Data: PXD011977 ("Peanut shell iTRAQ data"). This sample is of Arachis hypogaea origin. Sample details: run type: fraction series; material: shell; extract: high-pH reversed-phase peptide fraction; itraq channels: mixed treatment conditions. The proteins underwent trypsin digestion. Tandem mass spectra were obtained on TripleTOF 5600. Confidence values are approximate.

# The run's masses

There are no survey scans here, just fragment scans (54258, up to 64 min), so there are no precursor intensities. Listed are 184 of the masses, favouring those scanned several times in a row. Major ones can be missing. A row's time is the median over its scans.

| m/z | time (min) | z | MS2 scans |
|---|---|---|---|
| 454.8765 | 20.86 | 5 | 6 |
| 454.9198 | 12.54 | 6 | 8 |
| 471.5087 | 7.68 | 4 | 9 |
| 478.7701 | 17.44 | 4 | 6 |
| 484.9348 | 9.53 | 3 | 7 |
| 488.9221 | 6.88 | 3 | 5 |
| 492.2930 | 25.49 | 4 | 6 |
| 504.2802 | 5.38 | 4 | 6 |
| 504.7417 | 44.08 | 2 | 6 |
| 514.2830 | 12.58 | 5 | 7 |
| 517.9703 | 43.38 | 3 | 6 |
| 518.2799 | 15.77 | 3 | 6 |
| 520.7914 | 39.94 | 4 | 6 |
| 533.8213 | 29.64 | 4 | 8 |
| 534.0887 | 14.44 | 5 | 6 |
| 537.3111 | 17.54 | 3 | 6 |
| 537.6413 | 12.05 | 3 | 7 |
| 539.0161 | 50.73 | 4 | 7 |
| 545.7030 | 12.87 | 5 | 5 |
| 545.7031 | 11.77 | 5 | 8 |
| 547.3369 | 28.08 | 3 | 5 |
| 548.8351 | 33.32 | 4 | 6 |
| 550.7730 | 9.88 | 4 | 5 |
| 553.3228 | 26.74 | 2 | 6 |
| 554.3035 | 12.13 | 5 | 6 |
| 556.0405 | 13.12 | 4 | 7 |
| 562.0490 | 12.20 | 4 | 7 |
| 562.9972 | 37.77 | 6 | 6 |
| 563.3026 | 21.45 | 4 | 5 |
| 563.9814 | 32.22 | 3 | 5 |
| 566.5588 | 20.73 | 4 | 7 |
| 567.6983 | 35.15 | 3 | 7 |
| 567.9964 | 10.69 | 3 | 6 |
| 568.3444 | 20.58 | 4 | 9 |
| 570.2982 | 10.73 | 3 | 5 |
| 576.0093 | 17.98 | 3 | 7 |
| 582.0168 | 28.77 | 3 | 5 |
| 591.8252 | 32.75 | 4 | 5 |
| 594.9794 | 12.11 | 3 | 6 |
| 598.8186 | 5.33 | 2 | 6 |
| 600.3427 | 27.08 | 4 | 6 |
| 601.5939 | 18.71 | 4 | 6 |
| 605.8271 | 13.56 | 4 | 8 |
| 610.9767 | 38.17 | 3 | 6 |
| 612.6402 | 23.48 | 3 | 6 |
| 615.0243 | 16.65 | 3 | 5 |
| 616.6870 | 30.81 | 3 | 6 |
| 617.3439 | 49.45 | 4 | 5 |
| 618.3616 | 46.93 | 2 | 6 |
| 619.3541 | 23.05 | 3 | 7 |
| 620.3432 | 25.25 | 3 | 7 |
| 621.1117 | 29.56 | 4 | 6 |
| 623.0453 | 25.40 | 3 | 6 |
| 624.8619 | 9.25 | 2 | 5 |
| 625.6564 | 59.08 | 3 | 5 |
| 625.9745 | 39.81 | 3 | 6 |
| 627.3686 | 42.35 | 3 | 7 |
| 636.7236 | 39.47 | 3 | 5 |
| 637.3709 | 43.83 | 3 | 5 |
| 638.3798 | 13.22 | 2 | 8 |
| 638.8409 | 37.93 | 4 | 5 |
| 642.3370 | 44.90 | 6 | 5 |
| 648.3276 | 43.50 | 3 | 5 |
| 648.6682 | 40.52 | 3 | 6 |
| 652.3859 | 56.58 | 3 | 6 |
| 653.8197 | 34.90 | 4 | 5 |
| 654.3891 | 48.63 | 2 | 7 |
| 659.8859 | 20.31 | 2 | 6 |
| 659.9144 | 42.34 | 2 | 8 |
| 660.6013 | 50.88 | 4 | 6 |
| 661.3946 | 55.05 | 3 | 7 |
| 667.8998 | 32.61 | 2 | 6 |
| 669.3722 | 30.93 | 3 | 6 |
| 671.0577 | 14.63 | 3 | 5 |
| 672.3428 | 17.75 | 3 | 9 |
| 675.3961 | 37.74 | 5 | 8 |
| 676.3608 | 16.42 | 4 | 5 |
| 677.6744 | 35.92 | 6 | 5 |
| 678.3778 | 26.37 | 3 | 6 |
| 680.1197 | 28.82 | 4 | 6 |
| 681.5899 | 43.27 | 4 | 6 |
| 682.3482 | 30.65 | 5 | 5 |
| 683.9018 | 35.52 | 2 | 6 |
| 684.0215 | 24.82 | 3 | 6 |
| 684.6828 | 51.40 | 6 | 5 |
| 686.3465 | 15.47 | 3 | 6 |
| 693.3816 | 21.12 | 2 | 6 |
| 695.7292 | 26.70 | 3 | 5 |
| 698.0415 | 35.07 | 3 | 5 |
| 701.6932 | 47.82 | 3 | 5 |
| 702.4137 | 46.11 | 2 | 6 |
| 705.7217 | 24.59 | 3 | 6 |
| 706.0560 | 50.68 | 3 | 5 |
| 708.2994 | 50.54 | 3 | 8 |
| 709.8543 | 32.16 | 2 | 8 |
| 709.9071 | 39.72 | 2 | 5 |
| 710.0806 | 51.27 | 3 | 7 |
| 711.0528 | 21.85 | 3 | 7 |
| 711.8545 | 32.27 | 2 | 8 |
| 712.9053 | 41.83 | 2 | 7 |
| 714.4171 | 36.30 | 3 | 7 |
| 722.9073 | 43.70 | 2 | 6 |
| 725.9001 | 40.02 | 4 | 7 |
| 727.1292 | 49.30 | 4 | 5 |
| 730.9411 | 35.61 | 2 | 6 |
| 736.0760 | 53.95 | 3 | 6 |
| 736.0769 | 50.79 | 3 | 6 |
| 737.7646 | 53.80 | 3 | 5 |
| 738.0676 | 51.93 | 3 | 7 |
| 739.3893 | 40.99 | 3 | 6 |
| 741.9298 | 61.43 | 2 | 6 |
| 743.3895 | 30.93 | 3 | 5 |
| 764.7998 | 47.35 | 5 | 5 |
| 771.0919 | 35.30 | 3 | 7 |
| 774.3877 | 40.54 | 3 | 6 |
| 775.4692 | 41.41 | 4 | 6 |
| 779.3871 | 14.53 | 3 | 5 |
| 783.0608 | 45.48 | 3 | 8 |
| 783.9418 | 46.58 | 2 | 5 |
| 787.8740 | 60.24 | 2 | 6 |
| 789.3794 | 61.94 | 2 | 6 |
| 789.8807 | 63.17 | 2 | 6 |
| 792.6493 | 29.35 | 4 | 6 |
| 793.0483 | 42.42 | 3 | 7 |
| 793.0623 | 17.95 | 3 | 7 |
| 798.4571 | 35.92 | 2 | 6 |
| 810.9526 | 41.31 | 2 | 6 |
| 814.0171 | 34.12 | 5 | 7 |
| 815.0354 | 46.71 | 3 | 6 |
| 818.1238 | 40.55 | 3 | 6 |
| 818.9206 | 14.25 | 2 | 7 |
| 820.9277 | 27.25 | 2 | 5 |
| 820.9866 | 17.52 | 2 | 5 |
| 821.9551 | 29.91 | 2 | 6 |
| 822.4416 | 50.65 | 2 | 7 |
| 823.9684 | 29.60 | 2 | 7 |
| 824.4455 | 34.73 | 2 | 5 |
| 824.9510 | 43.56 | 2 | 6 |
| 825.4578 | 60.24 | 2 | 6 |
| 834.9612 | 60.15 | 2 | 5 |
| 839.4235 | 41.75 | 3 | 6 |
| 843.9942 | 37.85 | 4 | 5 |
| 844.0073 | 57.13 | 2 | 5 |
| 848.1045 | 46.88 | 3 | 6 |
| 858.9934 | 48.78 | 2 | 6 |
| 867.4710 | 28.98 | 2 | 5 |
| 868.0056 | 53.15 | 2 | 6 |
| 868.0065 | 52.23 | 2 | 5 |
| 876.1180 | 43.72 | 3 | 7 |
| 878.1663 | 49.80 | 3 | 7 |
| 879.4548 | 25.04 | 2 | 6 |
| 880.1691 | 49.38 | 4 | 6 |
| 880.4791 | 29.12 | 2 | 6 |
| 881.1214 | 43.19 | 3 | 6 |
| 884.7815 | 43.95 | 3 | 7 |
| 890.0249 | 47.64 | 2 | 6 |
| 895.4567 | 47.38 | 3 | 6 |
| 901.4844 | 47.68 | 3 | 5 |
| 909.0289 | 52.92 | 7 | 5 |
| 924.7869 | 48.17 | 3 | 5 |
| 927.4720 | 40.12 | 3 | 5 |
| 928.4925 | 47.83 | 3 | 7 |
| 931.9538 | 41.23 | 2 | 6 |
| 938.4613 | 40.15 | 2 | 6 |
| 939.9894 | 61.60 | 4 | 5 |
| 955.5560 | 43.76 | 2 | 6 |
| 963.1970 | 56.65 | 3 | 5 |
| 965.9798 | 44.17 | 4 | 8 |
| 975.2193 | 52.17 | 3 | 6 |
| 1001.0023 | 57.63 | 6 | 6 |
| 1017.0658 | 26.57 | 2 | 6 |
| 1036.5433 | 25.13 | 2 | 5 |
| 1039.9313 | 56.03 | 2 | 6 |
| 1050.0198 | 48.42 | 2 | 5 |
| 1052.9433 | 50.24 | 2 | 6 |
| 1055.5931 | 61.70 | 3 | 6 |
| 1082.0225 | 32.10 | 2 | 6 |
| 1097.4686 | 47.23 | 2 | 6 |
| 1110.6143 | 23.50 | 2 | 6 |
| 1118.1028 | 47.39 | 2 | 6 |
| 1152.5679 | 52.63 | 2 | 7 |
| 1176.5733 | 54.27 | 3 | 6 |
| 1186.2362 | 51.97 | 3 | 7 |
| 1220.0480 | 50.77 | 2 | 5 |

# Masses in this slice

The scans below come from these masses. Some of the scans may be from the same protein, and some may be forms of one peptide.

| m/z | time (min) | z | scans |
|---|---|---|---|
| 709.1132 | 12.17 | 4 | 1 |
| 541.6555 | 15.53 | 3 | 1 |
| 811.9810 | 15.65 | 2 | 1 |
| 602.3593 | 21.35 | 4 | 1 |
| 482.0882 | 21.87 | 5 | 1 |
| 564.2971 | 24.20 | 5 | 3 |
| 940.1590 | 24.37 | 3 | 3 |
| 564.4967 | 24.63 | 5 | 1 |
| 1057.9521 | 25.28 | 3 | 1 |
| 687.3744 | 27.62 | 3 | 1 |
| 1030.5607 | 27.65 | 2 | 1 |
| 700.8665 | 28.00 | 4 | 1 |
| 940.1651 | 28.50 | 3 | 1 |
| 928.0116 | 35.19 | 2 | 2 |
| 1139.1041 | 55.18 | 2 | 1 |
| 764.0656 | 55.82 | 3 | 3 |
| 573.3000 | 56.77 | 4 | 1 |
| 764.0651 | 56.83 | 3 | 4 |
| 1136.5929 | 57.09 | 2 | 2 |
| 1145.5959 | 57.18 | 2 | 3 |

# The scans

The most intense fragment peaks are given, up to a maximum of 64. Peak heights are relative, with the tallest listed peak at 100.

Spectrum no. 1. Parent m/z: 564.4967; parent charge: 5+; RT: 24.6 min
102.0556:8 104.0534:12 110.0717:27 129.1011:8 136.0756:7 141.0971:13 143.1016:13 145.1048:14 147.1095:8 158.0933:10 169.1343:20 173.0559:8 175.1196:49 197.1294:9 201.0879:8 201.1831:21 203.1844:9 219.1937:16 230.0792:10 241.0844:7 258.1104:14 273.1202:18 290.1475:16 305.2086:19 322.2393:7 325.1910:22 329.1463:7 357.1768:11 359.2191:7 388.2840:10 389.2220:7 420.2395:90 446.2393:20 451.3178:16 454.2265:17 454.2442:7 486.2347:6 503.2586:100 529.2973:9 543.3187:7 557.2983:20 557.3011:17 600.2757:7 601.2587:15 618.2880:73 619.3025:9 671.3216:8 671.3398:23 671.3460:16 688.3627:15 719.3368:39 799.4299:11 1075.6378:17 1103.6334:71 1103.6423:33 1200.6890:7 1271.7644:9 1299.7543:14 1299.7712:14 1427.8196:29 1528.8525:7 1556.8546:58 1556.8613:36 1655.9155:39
Peak labels: 102.0556 is imm(E), 104.0534 is imm(M), 110.0717 is imm(H), 158.0933 is y(1)-NH3, 169.1343 is PV-CO internal, 173.0559 is N[Deamidated]G internal, 175.1196 is y(1), 197.1294 is PV internal, 201.0879 is AE internal, 230.0792 is N[Deamidated]GG internal, 258.1104 is QE internal, 273.1202 is y(2)-NH3, 290.1475 is y(2), 329.1463 is N[Deamidated]GGV internal, 357.1768 is VQE internal, 389.2220 is y(3), 420.2395 is b(1), 446.2393 is y(4), 486.2347 is y(5)-NH3, 503.2586 is y(5), 529.2973 is a(2), 543.3187 is b(4)-H2O++, 557.2983 is b(2), 600.2757 is y(6)-H2O, 601.2587 is y(6)-NH3, 618.2880 is y(6), 671.3398 is b(3), 719.3368 is y(7), 1103.6423 is b(4), 1200.6890 is b(5), 1271.7644 is a(6), 1299.7712 is b(6), 1427.8196 is b(7), 1556.8613 is b(8), 1655.9155 is b(9)
Best hit: [iTRAQ8plex]-DHNK[iTRAQ8plex]PVQEVIAEMTN[Deamidated]GGVDR
Probability: 99%
Alternatives: nothing close
From: Alcohol dehydrogenase 1 (Ahy_A07g033904, A0A445CAE3)

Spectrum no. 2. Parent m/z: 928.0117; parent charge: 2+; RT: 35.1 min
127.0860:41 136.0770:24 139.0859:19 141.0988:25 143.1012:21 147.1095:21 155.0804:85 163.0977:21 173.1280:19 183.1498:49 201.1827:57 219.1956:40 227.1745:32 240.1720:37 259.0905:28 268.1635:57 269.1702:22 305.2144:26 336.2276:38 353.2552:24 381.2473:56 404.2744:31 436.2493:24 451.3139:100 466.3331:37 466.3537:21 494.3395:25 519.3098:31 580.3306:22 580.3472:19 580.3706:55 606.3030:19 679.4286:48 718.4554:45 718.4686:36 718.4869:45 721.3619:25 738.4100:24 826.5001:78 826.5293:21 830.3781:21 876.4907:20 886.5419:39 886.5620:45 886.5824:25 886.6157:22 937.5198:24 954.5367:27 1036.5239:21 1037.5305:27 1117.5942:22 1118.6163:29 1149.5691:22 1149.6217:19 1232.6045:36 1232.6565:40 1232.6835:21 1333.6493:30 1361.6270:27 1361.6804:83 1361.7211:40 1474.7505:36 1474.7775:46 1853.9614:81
Peak labels: 127.0860 is a(2), 136.0770 is imm(Y), 155.0804 is b(2), 240.1720 is a(3), 268.1635 is b(3), 305.2144 is cleaved tag, 353.2552 is a(4), 381.2473 is b(4), 451.3139 is y(1), 494.3395 is b(5), 580.3706 is y(2), 679.4286 is y(3), 738.4100 is b(7), 826.5001 is y(4), 937.5198 is y(5)-NH3, 1232.6565 is y(7), 1361.6804 is y(8), 1474.7775 is y(9)
Best hit: GPILLEDYQFVEK[iTRAQ8plex]
Probability: 99%
Alternatives: nothing close
From: Catalase (Ahy_A08g037744, A0A445BRP0)

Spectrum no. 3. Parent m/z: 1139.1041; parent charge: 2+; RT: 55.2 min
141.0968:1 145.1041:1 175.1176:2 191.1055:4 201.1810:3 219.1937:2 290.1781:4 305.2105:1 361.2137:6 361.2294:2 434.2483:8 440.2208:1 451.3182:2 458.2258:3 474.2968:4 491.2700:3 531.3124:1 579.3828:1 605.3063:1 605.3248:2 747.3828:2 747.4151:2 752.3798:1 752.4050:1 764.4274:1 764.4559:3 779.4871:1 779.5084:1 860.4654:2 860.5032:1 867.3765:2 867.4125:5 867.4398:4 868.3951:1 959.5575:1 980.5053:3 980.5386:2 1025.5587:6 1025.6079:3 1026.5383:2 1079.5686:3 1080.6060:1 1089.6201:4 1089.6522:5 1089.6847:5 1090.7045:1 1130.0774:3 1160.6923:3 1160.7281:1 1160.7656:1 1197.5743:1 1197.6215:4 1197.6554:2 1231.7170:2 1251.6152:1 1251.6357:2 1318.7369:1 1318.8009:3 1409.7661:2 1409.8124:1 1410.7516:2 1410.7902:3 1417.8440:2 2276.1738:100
Peak labels: 175.1176 is y(1), 305.2105 is cleaved tag, 434.2483 is b(1), 491.2700 is b(2), 605.3248 is b(3), 747.4151 is y(6)-NH3, 752.3798 is b(4), 764.4559 is y(6), 867.4125 is b(5), 980.5053 is b(6), 1025.5587 is y(8), 1079.5686 is b(7), 1130.0774 is p-NH3++, 1197.6215 is y(10), 1251.6152 is b(9), 1409.7661 is y(12), 2276.1738 is p
Best hit: [iTRAQ8plex]-EGNFDLVGN[Deamidated]NFPVFFVR with an M+1 precursor
Probability: 90%
Alternatives: nothing close
From: a variant or close relative of Catalase (Ahy_A08g037744, A0A445BRP0)

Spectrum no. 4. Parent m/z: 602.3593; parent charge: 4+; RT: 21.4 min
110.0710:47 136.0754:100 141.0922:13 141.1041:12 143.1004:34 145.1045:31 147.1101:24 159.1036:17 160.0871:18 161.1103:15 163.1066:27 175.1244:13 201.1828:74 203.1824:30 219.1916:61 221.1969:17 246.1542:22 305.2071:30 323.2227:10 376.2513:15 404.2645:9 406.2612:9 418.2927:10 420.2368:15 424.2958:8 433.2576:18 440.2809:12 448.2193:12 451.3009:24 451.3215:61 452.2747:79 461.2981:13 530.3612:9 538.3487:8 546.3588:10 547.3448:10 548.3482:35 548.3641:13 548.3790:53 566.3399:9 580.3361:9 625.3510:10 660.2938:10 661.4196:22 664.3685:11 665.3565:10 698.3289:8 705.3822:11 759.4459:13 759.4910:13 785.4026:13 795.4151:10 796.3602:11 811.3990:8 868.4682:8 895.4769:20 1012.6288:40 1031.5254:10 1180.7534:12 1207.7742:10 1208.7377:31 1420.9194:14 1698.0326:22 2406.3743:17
Peak labels: 110.0710 is imm(H), 451.3215 is y(1), 452.2747 is b(1), 530.3612 is y(2)-H2O, 548.3641 is y(2), 664.3685 is b(3), 795.4151 is b(4), 1031.5254 is b(6)
Best hit: [iTRAQ8plex]-FPDMVHALK[iTRAQ8plex]PNPK[iTRAQ8plex]
Probability: 99%
Alternatives: nothing close
From: a variant or close relative of Catalase (Ahy_A08g037744, A0A445BRP0)

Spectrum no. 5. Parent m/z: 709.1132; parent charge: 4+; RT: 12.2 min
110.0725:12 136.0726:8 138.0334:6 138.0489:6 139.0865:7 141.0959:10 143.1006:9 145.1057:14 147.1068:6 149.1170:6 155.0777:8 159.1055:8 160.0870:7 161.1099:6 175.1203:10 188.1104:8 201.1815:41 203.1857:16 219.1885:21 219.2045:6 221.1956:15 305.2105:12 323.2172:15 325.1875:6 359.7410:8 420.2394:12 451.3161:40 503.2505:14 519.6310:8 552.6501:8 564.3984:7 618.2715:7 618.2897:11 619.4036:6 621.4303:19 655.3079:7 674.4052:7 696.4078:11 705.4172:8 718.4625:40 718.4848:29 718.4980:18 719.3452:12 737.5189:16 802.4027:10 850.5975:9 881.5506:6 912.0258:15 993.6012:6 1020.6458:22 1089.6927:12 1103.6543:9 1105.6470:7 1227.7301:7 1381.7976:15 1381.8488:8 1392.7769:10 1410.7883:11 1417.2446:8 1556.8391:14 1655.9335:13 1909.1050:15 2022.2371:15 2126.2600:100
Compared with scan 1, this peptide measures about 14.98 Da heavier. The peaks in common include scan 1's b(1), b(4), b(8), b(9), y(1) and y(5).
Peak labels: 110.0725 is imm(H), 175.1203 is y(1), 305.2105 is cleaved tag, 420.2394 is b(1), 503.2505 is y(5), 519.6310 is b(8)+++, 552.6501 is b(9)+++, 705.4172 is b(7)-H2O++, 912.0258 is b(11)-NH3++, 1103.6543 is b(4), 1410.7883 is b(7)-NH3, 1417.2446 is p++, 1556.8391 is b(8), 1655.9335 is b(9)
Best hit: [iTRAQ8plex]-DHNK[iTRAQ8plex]PVQEVIAEM[Oxidation]TNGGVDR
Probability: 85%
Alternatives: nothing close
From: Alcohol dehydrogenase 1 (Ahy_A07g033904, A0A445CAE3)

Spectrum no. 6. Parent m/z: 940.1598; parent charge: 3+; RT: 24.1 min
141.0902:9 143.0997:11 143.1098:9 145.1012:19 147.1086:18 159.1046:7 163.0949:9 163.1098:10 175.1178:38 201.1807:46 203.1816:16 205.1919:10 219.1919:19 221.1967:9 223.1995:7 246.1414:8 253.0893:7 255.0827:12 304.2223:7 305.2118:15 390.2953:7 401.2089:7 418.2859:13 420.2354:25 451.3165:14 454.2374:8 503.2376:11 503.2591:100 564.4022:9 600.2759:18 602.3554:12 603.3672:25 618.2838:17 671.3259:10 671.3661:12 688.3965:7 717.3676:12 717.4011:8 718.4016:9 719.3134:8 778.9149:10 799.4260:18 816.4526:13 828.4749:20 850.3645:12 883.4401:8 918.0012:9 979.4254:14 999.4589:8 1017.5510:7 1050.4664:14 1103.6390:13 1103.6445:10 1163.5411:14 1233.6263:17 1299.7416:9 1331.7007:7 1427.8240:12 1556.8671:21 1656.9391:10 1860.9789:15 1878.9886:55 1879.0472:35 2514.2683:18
The same neutral mass as scan 1, in a different charge state. Shared peaks include that scan's b(1), b(4), b(7), b(8), y(1), y(5) and y(6).
Peak labels: 175.1178 is y(1), 305.2118 is cleaved tag, 420.2354 is b(1), 503.2591 is y(5), 600.2759 is y(6)-H2O, 618.2838 is y(6), 828.4749 is b(9)++, 850.3645 is y(8), 979.4254 is y(9), 1050.4664 is y(10), 1103.6390 is b(4), 1163.5411 is y(11), 1299.7416 is b(6), 1427.8240 is b(7), 1556.8671 is b(8)
Best hit: [iTRAQ8plex]-DHNK[iTRAQ8plex]PVQEVIAEMTN[Deamidated]GGVDR
Probability: 99%
Alternatives: nothing close
From: Alcohol dehydrogenase 1 (Ahy_A07g033904, A0A445CAE3)

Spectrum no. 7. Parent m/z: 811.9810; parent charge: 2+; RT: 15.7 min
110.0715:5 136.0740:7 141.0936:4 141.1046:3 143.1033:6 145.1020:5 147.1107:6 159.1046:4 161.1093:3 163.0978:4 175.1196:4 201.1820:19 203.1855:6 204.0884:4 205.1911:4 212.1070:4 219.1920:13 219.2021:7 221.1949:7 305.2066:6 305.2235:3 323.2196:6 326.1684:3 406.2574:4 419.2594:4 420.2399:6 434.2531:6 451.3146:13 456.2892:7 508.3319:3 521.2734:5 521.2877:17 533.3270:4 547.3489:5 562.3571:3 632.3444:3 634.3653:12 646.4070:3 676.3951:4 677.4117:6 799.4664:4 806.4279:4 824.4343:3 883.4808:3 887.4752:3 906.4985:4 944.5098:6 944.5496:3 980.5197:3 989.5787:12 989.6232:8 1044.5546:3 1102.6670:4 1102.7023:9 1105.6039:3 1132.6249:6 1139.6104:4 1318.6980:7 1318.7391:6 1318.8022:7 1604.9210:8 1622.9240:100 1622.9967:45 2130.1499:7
Peak labels: 406.2574 is b(1), 451.3146 is y(1), 521.2877 is b(2), 634.3653 is b(3), 989.5787 is y(6), 1102.6670 is y(7)
Best hit: [iTRAQ8plex]-TDLPNVVEK[iTRAQ8plex]
Probability: 90%
Alternatives: nothing close
From: Alcohol dehydrogenase 1 (Ahy_A07g033904, A0A445CAE3)

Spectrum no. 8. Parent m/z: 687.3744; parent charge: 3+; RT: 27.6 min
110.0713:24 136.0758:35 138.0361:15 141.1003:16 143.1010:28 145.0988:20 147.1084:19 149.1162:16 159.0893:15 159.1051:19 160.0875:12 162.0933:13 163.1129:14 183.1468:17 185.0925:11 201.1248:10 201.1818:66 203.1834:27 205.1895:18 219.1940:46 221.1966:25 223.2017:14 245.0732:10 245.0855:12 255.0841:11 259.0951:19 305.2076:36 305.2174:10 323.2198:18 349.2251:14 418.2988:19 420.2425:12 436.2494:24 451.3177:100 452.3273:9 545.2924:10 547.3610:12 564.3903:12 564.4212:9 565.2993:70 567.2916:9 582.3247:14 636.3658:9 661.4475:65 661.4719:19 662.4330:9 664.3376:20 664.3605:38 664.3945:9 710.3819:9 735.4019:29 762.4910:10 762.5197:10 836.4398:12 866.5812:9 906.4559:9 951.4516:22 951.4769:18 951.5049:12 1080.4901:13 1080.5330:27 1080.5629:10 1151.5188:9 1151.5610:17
Peak labels: 436.2494 is b(1), 451.3177 is y(1), 565.2993 is b(2), 636.3658 is a(3), 661.4475 is y(3), 664.3605 is b(3), 735.4019 is b(4), 762.4910 is y(4), 836.4398 is b(5), 951.4769 is b(6), 1080.5330 is b(7), 1151.5610 is b(8)
Best hit: [iTRAQ8plex]-MEVATDEAFTPIK[iTRAQ8plex]
Probability: 99%
Alternatives: nothing close
From: inorganic diphosphatase (Ahy_A10g050902, A0A445BAT5)

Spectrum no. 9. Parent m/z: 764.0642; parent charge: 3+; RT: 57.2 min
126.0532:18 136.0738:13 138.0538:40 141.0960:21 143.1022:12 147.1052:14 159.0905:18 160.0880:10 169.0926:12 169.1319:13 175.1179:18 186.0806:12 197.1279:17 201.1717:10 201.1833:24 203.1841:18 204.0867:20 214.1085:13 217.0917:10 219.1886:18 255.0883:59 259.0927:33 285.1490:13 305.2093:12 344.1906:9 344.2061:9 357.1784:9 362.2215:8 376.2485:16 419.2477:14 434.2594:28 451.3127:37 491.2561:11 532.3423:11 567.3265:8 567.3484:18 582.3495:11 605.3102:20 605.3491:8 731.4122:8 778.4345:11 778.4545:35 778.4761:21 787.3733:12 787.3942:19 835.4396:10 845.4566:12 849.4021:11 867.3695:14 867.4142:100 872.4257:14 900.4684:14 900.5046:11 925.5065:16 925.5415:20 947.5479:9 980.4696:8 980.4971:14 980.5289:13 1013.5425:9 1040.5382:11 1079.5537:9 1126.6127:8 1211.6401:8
Peak labels: 175.1179 is y(1), 434.2594 is b(1), 582.3495 is y(4), 605.3102 is b(3), 778.4545 is y(6), 849.4021 is b(5)-H2O, 867.4142 is b(5), 900.4684 is y(15)++, 925.5415 is y(7), 980.4971 is b(6), 1040.5382 is y(8), 1079.5537 is b(7), 1211.6401 is y(10)
Best hit: [iTRAQ8plex]-EGNFDLVGNN[Deamidated]FPVFFIR
Probability: 80%
Alternatives: [iTRAQ8plex]-EGNFDLVGN[Deamidated]NFPVFFIR (prob. 10%)
Localization is not certain.
From: Catalase (Ahy_A08g037744, A0A445BRP0)

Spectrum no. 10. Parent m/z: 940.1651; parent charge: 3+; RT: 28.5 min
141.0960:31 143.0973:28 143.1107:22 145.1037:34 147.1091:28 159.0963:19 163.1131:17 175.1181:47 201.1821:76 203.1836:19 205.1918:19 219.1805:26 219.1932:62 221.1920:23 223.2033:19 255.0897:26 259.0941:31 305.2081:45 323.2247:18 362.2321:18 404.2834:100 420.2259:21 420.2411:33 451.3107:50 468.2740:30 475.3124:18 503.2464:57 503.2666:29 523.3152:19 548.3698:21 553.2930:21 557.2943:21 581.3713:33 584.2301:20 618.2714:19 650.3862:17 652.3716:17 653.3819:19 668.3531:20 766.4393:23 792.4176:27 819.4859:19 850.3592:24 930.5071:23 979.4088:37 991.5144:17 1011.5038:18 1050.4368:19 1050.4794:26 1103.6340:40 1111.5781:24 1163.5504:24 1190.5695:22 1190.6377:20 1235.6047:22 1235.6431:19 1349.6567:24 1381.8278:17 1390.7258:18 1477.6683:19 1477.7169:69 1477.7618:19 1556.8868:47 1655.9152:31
Same precursor as scan 6, but 4 min later. The peaks in common include scan 6's b(4), b(8), y(1), y(5), y(6), y(8), y(9) and y(11).
Peak labels: 175.1181 is y(1), 420.2411 is b(1), 503.2666 is y(5), 553.2930 is PVQEV internal, 557.2943 is b(2), 618.2714 is y(6), 650.3862 is b(6)++, 850.3592 is y(8), 979.4088 is y(9), 1050.4368 is y(10), 1103.6340 is b(4), 1163.5504 is y(11), 1556.8868 is b(8), 1655.9152 is b(9)
Best hit: [iTRAQ8plex]-DHNK[iTRAQ8plex]PVQEVIAEMTN[Deamidated]GGVDR
Probability: 98%
Alternatives: nothing close
From: Alcohol dehydrogenase 1 (Ahy_A07g033904, A0A445CAE3)

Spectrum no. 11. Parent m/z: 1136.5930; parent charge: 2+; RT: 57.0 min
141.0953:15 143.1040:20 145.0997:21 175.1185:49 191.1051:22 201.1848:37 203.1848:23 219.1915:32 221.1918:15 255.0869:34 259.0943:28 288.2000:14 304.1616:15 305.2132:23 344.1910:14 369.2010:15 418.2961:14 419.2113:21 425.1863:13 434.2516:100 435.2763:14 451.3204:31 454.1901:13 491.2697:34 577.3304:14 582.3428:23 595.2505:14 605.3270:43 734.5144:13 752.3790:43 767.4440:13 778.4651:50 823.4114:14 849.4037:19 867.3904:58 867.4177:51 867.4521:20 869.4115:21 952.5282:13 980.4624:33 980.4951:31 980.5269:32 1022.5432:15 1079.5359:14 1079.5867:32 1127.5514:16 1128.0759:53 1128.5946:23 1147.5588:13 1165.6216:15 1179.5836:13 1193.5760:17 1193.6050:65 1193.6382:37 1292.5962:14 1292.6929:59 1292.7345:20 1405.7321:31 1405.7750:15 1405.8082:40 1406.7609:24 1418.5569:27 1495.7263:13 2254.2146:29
Peak labels: 175.1185 is y(1), 288.2000 is y(2), 305.2132 is cleaved tag, 434.2516 is b(1), 435.2763 is y(3), 491.2697 is b(2), 577.3304 is a(3), 582.3428 is y(4), 605.3270 is b(3), 752.3790 is b(4), 778.4651 is y(6), 849.4037 is b(5)-H2O, 867.4177 is b(5), 980.4951 is b(6), 1022.5432 is y(8), 1079.5867 is b(7), 1128.0759 is p-NH3++, 1193.6050 is y(10), 1292.6929 is y(11), 1405.7750 is y(12)
Best hit: [iTRAQ8plex]-EGNFDLVGNN[Ammonia-loss]FPVFFIR
Probability: 55%
Alternatives: [iTRAQ8plex]-EGNFDLVGN[Ammonia-loss]NFPVFFIR (prob. 20%)
Localization is not certain.
From: Catalase (Ahy_A08g037744, A0A445BRP0), if the peptide is right

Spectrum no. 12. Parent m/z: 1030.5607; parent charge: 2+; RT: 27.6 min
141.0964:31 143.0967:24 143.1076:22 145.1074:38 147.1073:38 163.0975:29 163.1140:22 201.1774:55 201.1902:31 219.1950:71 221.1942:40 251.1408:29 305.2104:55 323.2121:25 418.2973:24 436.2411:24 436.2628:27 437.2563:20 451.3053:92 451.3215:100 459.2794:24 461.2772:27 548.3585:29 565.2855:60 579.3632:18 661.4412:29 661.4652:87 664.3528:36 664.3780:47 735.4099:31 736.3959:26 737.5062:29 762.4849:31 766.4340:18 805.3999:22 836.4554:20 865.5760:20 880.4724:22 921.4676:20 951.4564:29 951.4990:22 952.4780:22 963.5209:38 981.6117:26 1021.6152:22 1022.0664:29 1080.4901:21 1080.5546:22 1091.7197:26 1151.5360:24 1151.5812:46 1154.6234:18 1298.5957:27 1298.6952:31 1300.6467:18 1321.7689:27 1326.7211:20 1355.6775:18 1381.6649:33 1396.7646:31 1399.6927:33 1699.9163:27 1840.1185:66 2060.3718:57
The same neutral mass as scan 8, at another charge and at about the same time. Shared peaks include scan 8's b(2), b(3), b(4), b(5), b(8) and y(1).
Peak labels: 436.2628 is b(1), 451.3215 is y(1), 565.2855 is b(2), 661.4652 is y(3), 664.3528 is b(3), 735.4099 is b(4), 836.4554 is b(5), 951.4990 is b(6), 1022.0664 is p-NH3++, 1151.5360 is b(8), 1381.6649 is b(10)-H2O, 1396.7646 is y(10), 1399.6927 is b(10)
Best hit: [iTRAQ8plex]-MEVATDEAFTPIK[iTRAQ8plex]
Probability: 99%
Alternatives: nothing close
From: inorganic diphosphatase (Ahy_A10g050902, A0A445BAT5)

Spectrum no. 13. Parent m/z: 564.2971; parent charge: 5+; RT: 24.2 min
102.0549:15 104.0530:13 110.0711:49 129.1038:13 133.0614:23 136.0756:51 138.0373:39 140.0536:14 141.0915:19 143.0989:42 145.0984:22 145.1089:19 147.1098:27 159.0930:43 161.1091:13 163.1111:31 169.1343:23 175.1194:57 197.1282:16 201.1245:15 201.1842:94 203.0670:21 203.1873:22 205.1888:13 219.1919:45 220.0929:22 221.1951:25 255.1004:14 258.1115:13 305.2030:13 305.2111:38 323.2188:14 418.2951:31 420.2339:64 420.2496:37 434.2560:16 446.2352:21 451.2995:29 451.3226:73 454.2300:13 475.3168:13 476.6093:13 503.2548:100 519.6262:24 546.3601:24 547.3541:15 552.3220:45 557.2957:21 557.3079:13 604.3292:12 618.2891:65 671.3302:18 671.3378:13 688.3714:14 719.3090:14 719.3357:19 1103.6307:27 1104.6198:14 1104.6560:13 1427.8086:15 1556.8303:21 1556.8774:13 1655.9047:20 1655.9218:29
Compared with scan 1, the neutral mass is about 1.00 Da lighter. Shared peaks include that scan's b(3), b(4), b(7), b(8), b(9), y(1), y(4) and y(5).
Peak labels: 102.0549 is imm(E), 104.0530 is imm(M), 110.0711 is imm(H), 175.1194 is y(1), 305.2111 is cleaved tag, 420.2339 is b(1), 446.2352 is y(4), 454.2300 is PVQE internal, 476.6093 is b(7)+++, 503.2548 is y(5), 519.6262 is b(8)+++, 552.3220 is b(4)++, 557.2957 is b(2), 671.3378 is b(3), 1103.6307 is b(4), 1427.8086 is b(7), 1556.8774 is b(8), 1655.9218 is b(9)
Best hit: [iTRAQ8plex]-DHNK[iTRAQ8plex]PVQEVIAEMTNGGVDR
Probability: 99%
Alternatives: nothing close
From: Alcohol dehydrogenase 1 (Ahy_A07g033904, A0A445CAE3)

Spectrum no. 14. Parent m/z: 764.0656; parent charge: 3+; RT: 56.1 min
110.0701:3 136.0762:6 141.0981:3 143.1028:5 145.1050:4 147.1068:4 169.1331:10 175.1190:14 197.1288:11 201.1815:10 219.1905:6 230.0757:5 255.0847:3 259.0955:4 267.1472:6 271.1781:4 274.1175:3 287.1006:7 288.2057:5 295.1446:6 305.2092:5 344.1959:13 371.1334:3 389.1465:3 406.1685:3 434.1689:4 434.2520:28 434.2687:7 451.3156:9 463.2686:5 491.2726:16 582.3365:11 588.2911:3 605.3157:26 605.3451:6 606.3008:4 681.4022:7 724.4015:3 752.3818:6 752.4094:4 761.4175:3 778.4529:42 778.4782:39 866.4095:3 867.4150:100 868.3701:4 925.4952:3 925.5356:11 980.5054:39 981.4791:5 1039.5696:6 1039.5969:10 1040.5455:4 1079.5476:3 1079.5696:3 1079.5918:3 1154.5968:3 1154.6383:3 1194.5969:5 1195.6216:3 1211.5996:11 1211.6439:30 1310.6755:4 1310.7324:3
Peak labels: 169.1331 is PV-CO internal, 175.1190 is y(1), 197.1288 is PV internal, 230.0757 is NN[Deamidated] internal, 267.1472 is FF-CO internal, 271.1781 is y(2)-NH3, 288.2057 is y(2), 295.1446 is FF internal, 305.2092 is cleaved tag, 344.1959 is FPV internal, 434.2520 is b(1), 463.2686 is y(7)++, 491.2726 is b(2), 582.3365 is y(4), 588.2911 is b(3)-NH3, 605.3157 is b(3), 606.3008 is y(10)++, 681.4022 is y(5), 752.3818 is b(4), 761.4175 is y(6)-NH3, 778.4529 is y(6), 867.4150 is b(5), 925.5356 is y(7), 980.5054 is b(6), 1040.5455 is y(8), 1079.5696 is b(7), 1154.5968 is y(9), 1194.5969 is y(10)-NH3, 1211.5996 is y(10), 1310.6755 is y(11)
Best hit: [iTRAQ8plex]-EGNFDLVGNN[Deamidated]FPVFFIR
Probability: 55%
Alternatives: [iTRAQ8plex]-EGNFDLVGN[Deamidated]NFPVFFIR (prob. 40%)
Localization is not certain.
From: Catalase (Ahy_A08g037744, A0A445BRP0)

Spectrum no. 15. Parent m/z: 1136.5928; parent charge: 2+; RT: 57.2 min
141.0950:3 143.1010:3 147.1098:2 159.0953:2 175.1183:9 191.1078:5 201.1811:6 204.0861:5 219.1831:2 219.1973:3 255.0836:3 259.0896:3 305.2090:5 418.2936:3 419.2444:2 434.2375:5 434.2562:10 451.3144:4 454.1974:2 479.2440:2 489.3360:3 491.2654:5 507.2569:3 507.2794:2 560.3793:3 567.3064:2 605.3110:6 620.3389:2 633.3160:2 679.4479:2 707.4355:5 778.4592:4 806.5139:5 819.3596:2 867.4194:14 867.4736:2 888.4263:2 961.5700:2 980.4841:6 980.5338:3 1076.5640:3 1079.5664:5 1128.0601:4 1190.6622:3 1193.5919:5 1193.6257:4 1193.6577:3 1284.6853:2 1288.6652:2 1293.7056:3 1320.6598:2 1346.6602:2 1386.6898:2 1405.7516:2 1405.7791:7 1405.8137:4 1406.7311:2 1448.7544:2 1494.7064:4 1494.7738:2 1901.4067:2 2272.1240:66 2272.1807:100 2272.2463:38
Peak labels: 175.1183 is y(1), 305.2090 is cleaved tag, 434.2562 is b(1), 605.3110 is b(3), 778.4592 is y(6), 867.4194 is b(5), 980.4841 is b(6), 1079.5664 is b(7), 1128.0601 is p-NH3++, 1193.6257 is y(10), 1405.7516 is y(12), 1494.7064 is b(11)
Best hit: [iTRAQ8plex]-EGNFDLVGN[Ammonia-loss]NFPVFFIR
Probability: 20%
Alternatives: [iTRAQ8plex]-EGNFDLVGNN[Ammonia-loss]FPVFFIR (prob. 20%)
Localization is not certain.
From: Catalase (Ahy_A08g037744, A0A445BRP0), if the peptide is right

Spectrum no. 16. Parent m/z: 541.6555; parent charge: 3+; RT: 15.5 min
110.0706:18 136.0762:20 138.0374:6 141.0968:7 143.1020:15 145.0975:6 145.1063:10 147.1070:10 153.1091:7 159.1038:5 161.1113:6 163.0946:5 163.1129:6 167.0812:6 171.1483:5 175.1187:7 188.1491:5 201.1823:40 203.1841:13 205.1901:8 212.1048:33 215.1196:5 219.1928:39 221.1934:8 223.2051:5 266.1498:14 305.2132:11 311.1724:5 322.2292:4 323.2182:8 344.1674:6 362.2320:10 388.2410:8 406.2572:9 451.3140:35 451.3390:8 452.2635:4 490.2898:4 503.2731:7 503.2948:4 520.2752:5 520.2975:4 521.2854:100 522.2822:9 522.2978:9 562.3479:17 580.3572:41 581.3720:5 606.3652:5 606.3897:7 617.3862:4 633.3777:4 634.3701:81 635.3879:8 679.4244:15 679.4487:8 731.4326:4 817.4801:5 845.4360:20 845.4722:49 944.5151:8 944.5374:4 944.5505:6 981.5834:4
The same neutral mass as scan 7, in a different charge state and at about the same time. Shared peaks include that scan's b(1), b(2), b(3) and y(1).
Peak labels: 305.2132 is cleaved tag, 311.1724 is PNV internal, 406.2572 is b(1), 451.3140 is y(1), 503.2731 is b(2)-H2O, 521.2854 is b(2), 562.3479 is y(2)-H2O, 580.3572 is y(2), 606.3652 is a(3), 634.3701 is b(3), 679.4244 is y(3), 731.4326 is b(4), 845.4722 is b(5), 944.5374 is b(6)
Best hit: [iTRAQ8plex]-TDLPNVVEK[iTRAQ8plex]
Probability: 99%
Alternatives: nothing close
From: Alcohol dehydrogenase 1 (Ahy_A07g033904, A0A445CAE3)

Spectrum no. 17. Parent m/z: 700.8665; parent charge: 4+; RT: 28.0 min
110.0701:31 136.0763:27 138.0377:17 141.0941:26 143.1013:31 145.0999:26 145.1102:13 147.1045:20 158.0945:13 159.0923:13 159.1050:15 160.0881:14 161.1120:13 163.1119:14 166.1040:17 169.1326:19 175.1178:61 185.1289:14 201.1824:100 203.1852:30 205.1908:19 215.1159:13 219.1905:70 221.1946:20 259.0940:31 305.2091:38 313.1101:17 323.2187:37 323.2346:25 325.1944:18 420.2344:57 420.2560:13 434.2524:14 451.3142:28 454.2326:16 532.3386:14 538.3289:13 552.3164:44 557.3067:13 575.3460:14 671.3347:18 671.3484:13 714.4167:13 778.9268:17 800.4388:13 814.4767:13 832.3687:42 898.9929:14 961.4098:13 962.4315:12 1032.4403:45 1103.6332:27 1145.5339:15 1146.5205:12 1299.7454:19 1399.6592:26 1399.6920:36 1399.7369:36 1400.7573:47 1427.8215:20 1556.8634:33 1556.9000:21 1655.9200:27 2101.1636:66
Relative to scan 13, this peptide measures about 17.01 Da lighter. The peaks in common include scan 13's b(2), b(3), b(4), b(4)++, b(7), b(8), b(9) and y(1).
Peak labels: 110.0701 is imm(H), 158.0945 is y(1)-NH3, 175.1178 is y(1), 305.2091 is cleaved tag, 420.2344 is b(1), 552.3164 is b(4)++, 557.3067 is b(2), 671.3347 is b(3), 714.4167 is b(7)++, 778.9268 is b(8)++, 832.3687 is y(8), 961.4098 is y(9), 1032.4403 is y(10), 1103.6332 is b(4), 1145.5339 is y(11), 1299.7454 is b(6), 1427.8215 is b(7), 1556.8634 is b(8), 1655.9200 is b(9)
Best hit: [iTRAQ8plex]-DHNK[iTRAQ8plex]PVQEVIAEMTN[Ammonia-loss]GGVDR
Probability: 65%
Alternatives: nothing close
From: Alcohol dehydrogenase 1 (Ahy_A07g033904, A0A445CAE3), if the peptide is right

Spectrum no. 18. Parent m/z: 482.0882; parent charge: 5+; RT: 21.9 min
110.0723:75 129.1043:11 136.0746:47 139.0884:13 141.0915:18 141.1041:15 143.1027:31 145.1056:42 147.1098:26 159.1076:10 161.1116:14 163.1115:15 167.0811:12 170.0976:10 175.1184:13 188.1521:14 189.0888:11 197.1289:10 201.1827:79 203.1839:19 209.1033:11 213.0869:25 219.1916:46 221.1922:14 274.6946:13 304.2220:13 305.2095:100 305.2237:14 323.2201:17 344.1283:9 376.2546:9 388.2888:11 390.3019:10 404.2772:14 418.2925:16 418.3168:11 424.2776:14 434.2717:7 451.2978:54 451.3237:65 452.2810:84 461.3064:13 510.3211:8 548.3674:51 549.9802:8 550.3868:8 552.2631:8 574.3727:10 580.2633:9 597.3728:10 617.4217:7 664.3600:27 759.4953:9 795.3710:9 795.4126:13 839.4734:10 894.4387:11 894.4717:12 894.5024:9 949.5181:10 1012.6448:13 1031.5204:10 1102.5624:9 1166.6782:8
The same neutral mass as scan 4, in a different charge state. Shared peaks include that scan's b(1), b(3), b(4), b(6), y(1) and y(2).
Peak labels: 110.0723 is imm(H), 305.2095 is cleaved tag, 344.1283 is PDM internal, 451.3237 is y(1), 452.2810 is b(1), 548.3674 is y(2), 549.9802 is b(9)+++, 664.3600 is b(3), 795.4126 is b(4), 894.4717 is b(5), 1031.5204 is b(6), 1102.5624 is b(7)
Best hit: [iTRAQ8plex]-FPDMVHALK[iTRAQ8plex]PNPK[iTRAQ8plex]
Probability: 99%
Alternatives: nothing close
From: a variant or close relative of Catalase (Ahy_A08g037744, A0A445BRP0)

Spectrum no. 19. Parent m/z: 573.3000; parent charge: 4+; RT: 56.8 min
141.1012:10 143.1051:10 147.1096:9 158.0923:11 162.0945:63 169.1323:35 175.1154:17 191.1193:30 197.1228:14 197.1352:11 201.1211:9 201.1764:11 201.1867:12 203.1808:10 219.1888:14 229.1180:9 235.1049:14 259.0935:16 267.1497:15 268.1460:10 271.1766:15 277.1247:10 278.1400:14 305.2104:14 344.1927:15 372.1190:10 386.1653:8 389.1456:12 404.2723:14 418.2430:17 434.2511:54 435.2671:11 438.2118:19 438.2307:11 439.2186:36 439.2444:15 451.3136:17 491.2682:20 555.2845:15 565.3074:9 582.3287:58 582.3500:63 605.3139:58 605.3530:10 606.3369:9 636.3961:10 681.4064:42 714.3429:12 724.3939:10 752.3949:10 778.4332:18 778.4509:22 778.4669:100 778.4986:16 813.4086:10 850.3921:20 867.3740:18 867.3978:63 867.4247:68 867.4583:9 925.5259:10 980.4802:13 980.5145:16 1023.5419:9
Peak labels: 158.0923 is y(1)-NH3, 271.1766 is y(2)-NH3, 305.2104 is cleaved tag, 386.1653 is VGNN[Deamidated] internal, 418.2430 is y(3)-NH3, 434.2511 is b(1), 435.2671 is y(3), 491.2682 is b(2), 565.3074 is y(4)-NH3, 582.3500 is y(4), 605.3139 is b(3), 681.4064 is y(5), 724.3939 is a(4), 752.3949 is b(4), 778.4669 is y(6), 850.3921 is b(5)-NH3, 867.4247 is b(5), 925.5259 is y(7), 980.5145 is b(6), 1023.5419 is y(8)-NH3
Best hit: [iTRAQ8plex]-EGNFDLVGNN[Deamidated]FPVFFIR
Probability: 50%
Alternatives: [iTRAQ8plex]-EGNFDLVGN[Deamidated]NFPVFFIR (prob. 35%); [iTRAQ8plex]-EGNFDLVGNNFPVFFIR with an M+1 precursor (prob. 10%)
From: Catalase (Ahy_A08g037744, A0A445BRP0)

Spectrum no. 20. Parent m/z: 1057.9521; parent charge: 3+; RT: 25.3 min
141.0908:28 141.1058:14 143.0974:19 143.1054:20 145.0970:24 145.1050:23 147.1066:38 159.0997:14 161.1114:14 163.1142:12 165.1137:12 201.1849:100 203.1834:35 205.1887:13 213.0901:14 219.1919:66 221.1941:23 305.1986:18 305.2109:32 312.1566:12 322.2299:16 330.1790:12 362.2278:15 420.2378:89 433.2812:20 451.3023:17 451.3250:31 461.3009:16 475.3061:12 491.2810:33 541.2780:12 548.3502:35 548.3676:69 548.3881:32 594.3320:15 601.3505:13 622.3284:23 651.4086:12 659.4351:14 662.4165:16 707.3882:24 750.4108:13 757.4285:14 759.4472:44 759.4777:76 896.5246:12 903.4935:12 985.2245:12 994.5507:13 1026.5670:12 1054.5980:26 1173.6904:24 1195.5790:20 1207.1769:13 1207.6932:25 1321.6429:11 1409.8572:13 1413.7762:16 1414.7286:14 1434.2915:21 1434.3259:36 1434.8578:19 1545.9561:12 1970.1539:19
Peak labels: 312.1566 is PDV internal, 420.2378 is b(1), 451.3250 is y(1), 491.2810 is b(2), 548.3676 is y(2), 594.3320 is a(3), 601.3505 is b(5)++, 622.3284 is b(3), 662.4165 is y(3), 707.3882 is b(7)++, 759.4777 is y(4), 1054.5980 is b(4), 1207.1769 is b(13)++, 1409.8572 is y(7), 1413.7762 is b(7)
Best hit: [iTRAQ8plex]-DAMK[iTRAQ8plex]FPDVIHAFK[iTRAQ8plex]PNPK[iTRAQ8plex]
Probability: 99%
Alternatives: nothing close
From: Catalase (Ahy_A08g037744, A0A445BRP0)

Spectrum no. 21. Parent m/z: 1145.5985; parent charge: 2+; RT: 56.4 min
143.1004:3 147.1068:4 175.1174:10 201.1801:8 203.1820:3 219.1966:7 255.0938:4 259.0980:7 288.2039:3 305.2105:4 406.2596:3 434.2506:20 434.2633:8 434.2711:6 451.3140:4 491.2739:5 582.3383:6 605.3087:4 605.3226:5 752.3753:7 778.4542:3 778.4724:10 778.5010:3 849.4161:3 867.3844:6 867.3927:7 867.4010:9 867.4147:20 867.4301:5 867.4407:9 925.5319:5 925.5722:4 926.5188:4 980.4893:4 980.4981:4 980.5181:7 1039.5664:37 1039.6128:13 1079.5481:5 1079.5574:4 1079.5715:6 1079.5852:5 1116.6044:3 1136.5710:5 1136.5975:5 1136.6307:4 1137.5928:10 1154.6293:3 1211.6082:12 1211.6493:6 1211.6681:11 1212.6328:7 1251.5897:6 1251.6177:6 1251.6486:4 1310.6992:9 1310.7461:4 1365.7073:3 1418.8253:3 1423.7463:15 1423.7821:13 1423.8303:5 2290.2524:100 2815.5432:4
Peak labels: 175.1174 is y(1), 288.2039 is y(2), 305.2105 is cleaved tag, 406.2596 is a(1), 434.2506 is b(1), 491.2739 is b(2), 582.3383 is y(4), 605.3226 is b(3), 752.3753 is b(4), 778.4542 is y(6), 849.4161 is b(5)-H2O, 867.4147 is b(5), 925.5319 is y(7), 980.4981 is b(6), 1039.5664 is y(8), 1079.5715 is b(7), 1136.5975 is b(8), 1137.5928 is y(9)-NH3, 1211.6082 is y(10), 1251.6177 is b(9), 1310.6992 is y(11), 1423.7821 is y(12)
Best hit: [iTRAQ8plex]-EGNFDLVGN[Deamidated]NFPVFFIR
Probability: 99%
Alternatives: nothing close
From: Catalase (Ahy_A08g037744, A0A445BRP0)

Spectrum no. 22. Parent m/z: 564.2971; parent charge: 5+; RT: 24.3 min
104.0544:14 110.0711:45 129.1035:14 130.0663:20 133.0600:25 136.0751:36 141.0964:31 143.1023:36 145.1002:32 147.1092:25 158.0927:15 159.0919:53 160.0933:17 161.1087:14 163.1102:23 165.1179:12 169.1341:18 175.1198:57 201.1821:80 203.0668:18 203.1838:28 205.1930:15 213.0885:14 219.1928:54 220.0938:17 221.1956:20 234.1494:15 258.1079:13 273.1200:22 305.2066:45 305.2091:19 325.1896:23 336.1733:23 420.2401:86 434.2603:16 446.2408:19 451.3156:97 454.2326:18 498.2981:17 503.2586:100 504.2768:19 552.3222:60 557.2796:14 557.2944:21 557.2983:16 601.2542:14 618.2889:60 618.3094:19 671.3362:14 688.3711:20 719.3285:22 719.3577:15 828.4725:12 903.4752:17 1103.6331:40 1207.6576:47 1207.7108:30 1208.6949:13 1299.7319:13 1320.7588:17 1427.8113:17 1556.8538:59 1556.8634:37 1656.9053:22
The same precursor as scan 13 and at about the same time. Recurring here: that scan's b(3), b(4), b(4)++, b(7), b(8), y(1), y(4) and y(5).
Peak labels: 104.0544 is imm(M), 110.0711 is imm(H), 158.0927 is y(1)-NH3, 175.1198 is y(1), 273.1200 is y(2)-NH3, 325.1896 is PVQ internal, 336.1733 is b(3)++, 420.2401 is b(1), 446.2408 is y(4), 454.2326 is PVQE internal, 503.2586 is y(5), 552.3222 is b(4)++, 557.2983 is b(2), 671.3362 is b(3), 828.4725 is b(9)++, 1103.6331 is b(4), 1427.8113 is b(7), 1556.8634 is b(8)
Best hit: [iTRAQ8plex]-DHNK[iTRAQ8plex]PVQEVIAEMTNGGVDR
Probability: 99%
Alternatives: nothing close
From: Alcohol dehydrogenase 1 (Ahy_A07g033904, A0A445CAE3)

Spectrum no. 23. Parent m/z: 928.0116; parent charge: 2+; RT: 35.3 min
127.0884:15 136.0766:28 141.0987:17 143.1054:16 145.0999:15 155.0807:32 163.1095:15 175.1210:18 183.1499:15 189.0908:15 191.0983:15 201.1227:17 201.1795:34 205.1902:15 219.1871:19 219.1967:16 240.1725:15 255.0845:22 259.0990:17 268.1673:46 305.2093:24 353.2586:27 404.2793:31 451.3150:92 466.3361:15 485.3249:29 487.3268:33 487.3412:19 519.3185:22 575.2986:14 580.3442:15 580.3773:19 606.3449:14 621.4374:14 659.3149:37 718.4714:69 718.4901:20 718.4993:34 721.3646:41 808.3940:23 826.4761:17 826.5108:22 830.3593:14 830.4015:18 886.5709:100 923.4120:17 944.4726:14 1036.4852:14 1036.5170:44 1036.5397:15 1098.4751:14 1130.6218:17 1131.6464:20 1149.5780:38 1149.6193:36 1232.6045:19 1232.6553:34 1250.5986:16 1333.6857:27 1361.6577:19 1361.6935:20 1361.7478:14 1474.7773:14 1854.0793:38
The same precursor as scan 2 and at about the same time. The peaks in common include scan 2's b(2), b(3), y(1), y(4), y(7), y(8) and y(9).
Peak labels: 127.0884 is a(2), 136.0766 is imm(Y), 155.0807 is b(2), 240.1725 is a(3), 268.1673 is b(3), 451.3150 is y(1), 826.5108 is y(4), 1232.6553 is y(7), 1361.6935 is y(8), 1474.7773 is y(9)
Best hit: GPILLEDYQFVEK[iTRAQ8plex]
Probability: 99%
Alternatives: nothing close
From: Catalase (Ahy_A08g037744, A0A445BRP0)

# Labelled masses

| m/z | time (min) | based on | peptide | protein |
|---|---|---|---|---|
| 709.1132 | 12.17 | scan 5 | [iTRAQ8plex]-DHNK[iTRAQ8plex]PVQEVIAEM[Oxidation]TNGGVDR | Alcohol dehydrogenase 1 (A0A445CAE3) |
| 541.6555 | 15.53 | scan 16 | [iTRAQ8plex]-TDLPNVVEK[iTRAQ8plex] | Alcohol dehydrogenase 1 (A0A445CAE3) |
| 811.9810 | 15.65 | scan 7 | [iTRAQ8plex]-TDLPNVVEK[iTRAQ8plex] | Alcohol dehydrogenase 1 (A0A445CAE3) |
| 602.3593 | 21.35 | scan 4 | [iTRAQ8plex]-FPDMVHALK[iTRAQ8plex]PNPK[iTRAQ8plex] | a variant or close relative of Catalase (A0A445BRP0) |
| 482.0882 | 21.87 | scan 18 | [iTRAQ8plex]-FPDMVHALK[iTRAQ8plex]PNPK[iTRAQ8plex] | a variant or close relative of Catalase (A0A445BRP0) |
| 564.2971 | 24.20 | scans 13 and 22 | [iTRAQ8plex]-DHNK[iTRAQ8plex]PVQEVIAEMTNGGVDR | Alcohol dehydrogenase 1 (A0A445CAE3) |
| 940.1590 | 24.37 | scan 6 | [iTRAQ8plex]-DHNK[iTRAQ8plex]PVQEVIAEMTN[Deamidated]GGVDR | Alcohol dehydrogenase 1 (A0A445CAE3) |
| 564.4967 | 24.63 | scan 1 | [iTRAQ8plex]-DHNK[iTRAQ8plex]PVQEVIAEMTN[Deamidated]GGVDR | Alcohol dehydrogenase 1 (A0A445CAE3) |
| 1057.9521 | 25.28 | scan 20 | [iTRAQ8plex]-DAMK[iTRAQ8plex]FPDVIHAFK[iTRAQ8plex]PNPK[iTRAQ8plex] | Catalase (A0A445BRP0) |
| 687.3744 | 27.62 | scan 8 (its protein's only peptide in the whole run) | [iTRAQ8plex]-MEVATDEAFTPIK[iTRAQ8plex] | inorganic diphosphatase (A0A445BAT5) (rests on one peptide) |
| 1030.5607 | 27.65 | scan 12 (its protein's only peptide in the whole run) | [iTRAQ8plex]-MEVATDEAFTPIK[iTRAQ8plex] | inorganic diphosphatase (A0A445BAT5) (rests on one peptide) |
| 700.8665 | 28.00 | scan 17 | [iTRAQ8plex]-DHNK[iTRAQ8plex]PVQEVIAEMTN[Ammonia-loss]GGVDR (uncertain) | Alcohol dehydrogenase 1 (A0A445CAE3), if the peptide is right |
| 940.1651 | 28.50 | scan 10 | [iTRAQ8plex]-DHNK[iTRAQ8plex]PVQEVIAEMTN[Deamidated]GGVDR | Alcohol dehydrogenase 1 (A0A445CAE3) |
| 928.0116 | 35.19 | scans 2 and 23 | GPILLEDYQFVEK[iTRAQ8plex] | Catalase (A0A445BRP0) |
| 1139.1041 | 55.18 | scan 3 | [iTRAQ8plex]-EGNFDLVGN[Deamidated]NFPVFFVR with an M+1 precursor | a variant or close relative of Catalase (A0A445BRP0) |
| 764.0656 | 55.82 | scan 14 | [iTRAQ8plex]-EGNFDLVGNN[Deamidated]FPVFFIR (site uncertain) | Catalase (A0A445BRP0) |
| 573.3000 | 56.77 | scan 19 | [iTRAQ8plex]-EGNFDLVGNN[Deamidated]FPVFFIR (modification uncertain) | Catalase (A0A445BRP0) |
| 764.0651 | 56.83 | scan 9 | [iTRAQ8plex]-EGNFDLVGNN[Deamidated]FPVFFIR (site uncertain) | Catalase (A0A445BRP0) |
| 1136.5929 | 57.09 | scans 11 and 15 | [iTRAQ8plex]-EGNFDLVGNN[Ammonia-loss]FPVFFIR (uncertain) | Catalase (A0A445BRP0), if the peptide is right |
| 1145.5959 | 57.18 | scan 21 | [iTRAQ8plex]-EGNFDLVGN[Deamidated]NFPVFFIR | Catalase (A0A445BRP0) |

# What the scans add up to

- Scans 1, 5, 6, 7, 10, 13, 16 and 22: 2 peptides of Alcohol dehydrogenase 1 (Ahy_A07g033904, A0A445CAE3). These scans cover residues 249-268 and 336-344 of its 386 residues. Scan 17 may belong here too.
- Scans 2, 3, 4, 9, 14, 18, 19, 20, 21 and 23: 5 peptides of Catalase (Ahy_A08g037744, A0A445BRP0) or of its close relatives. Scans 11 and 15 may belong here too.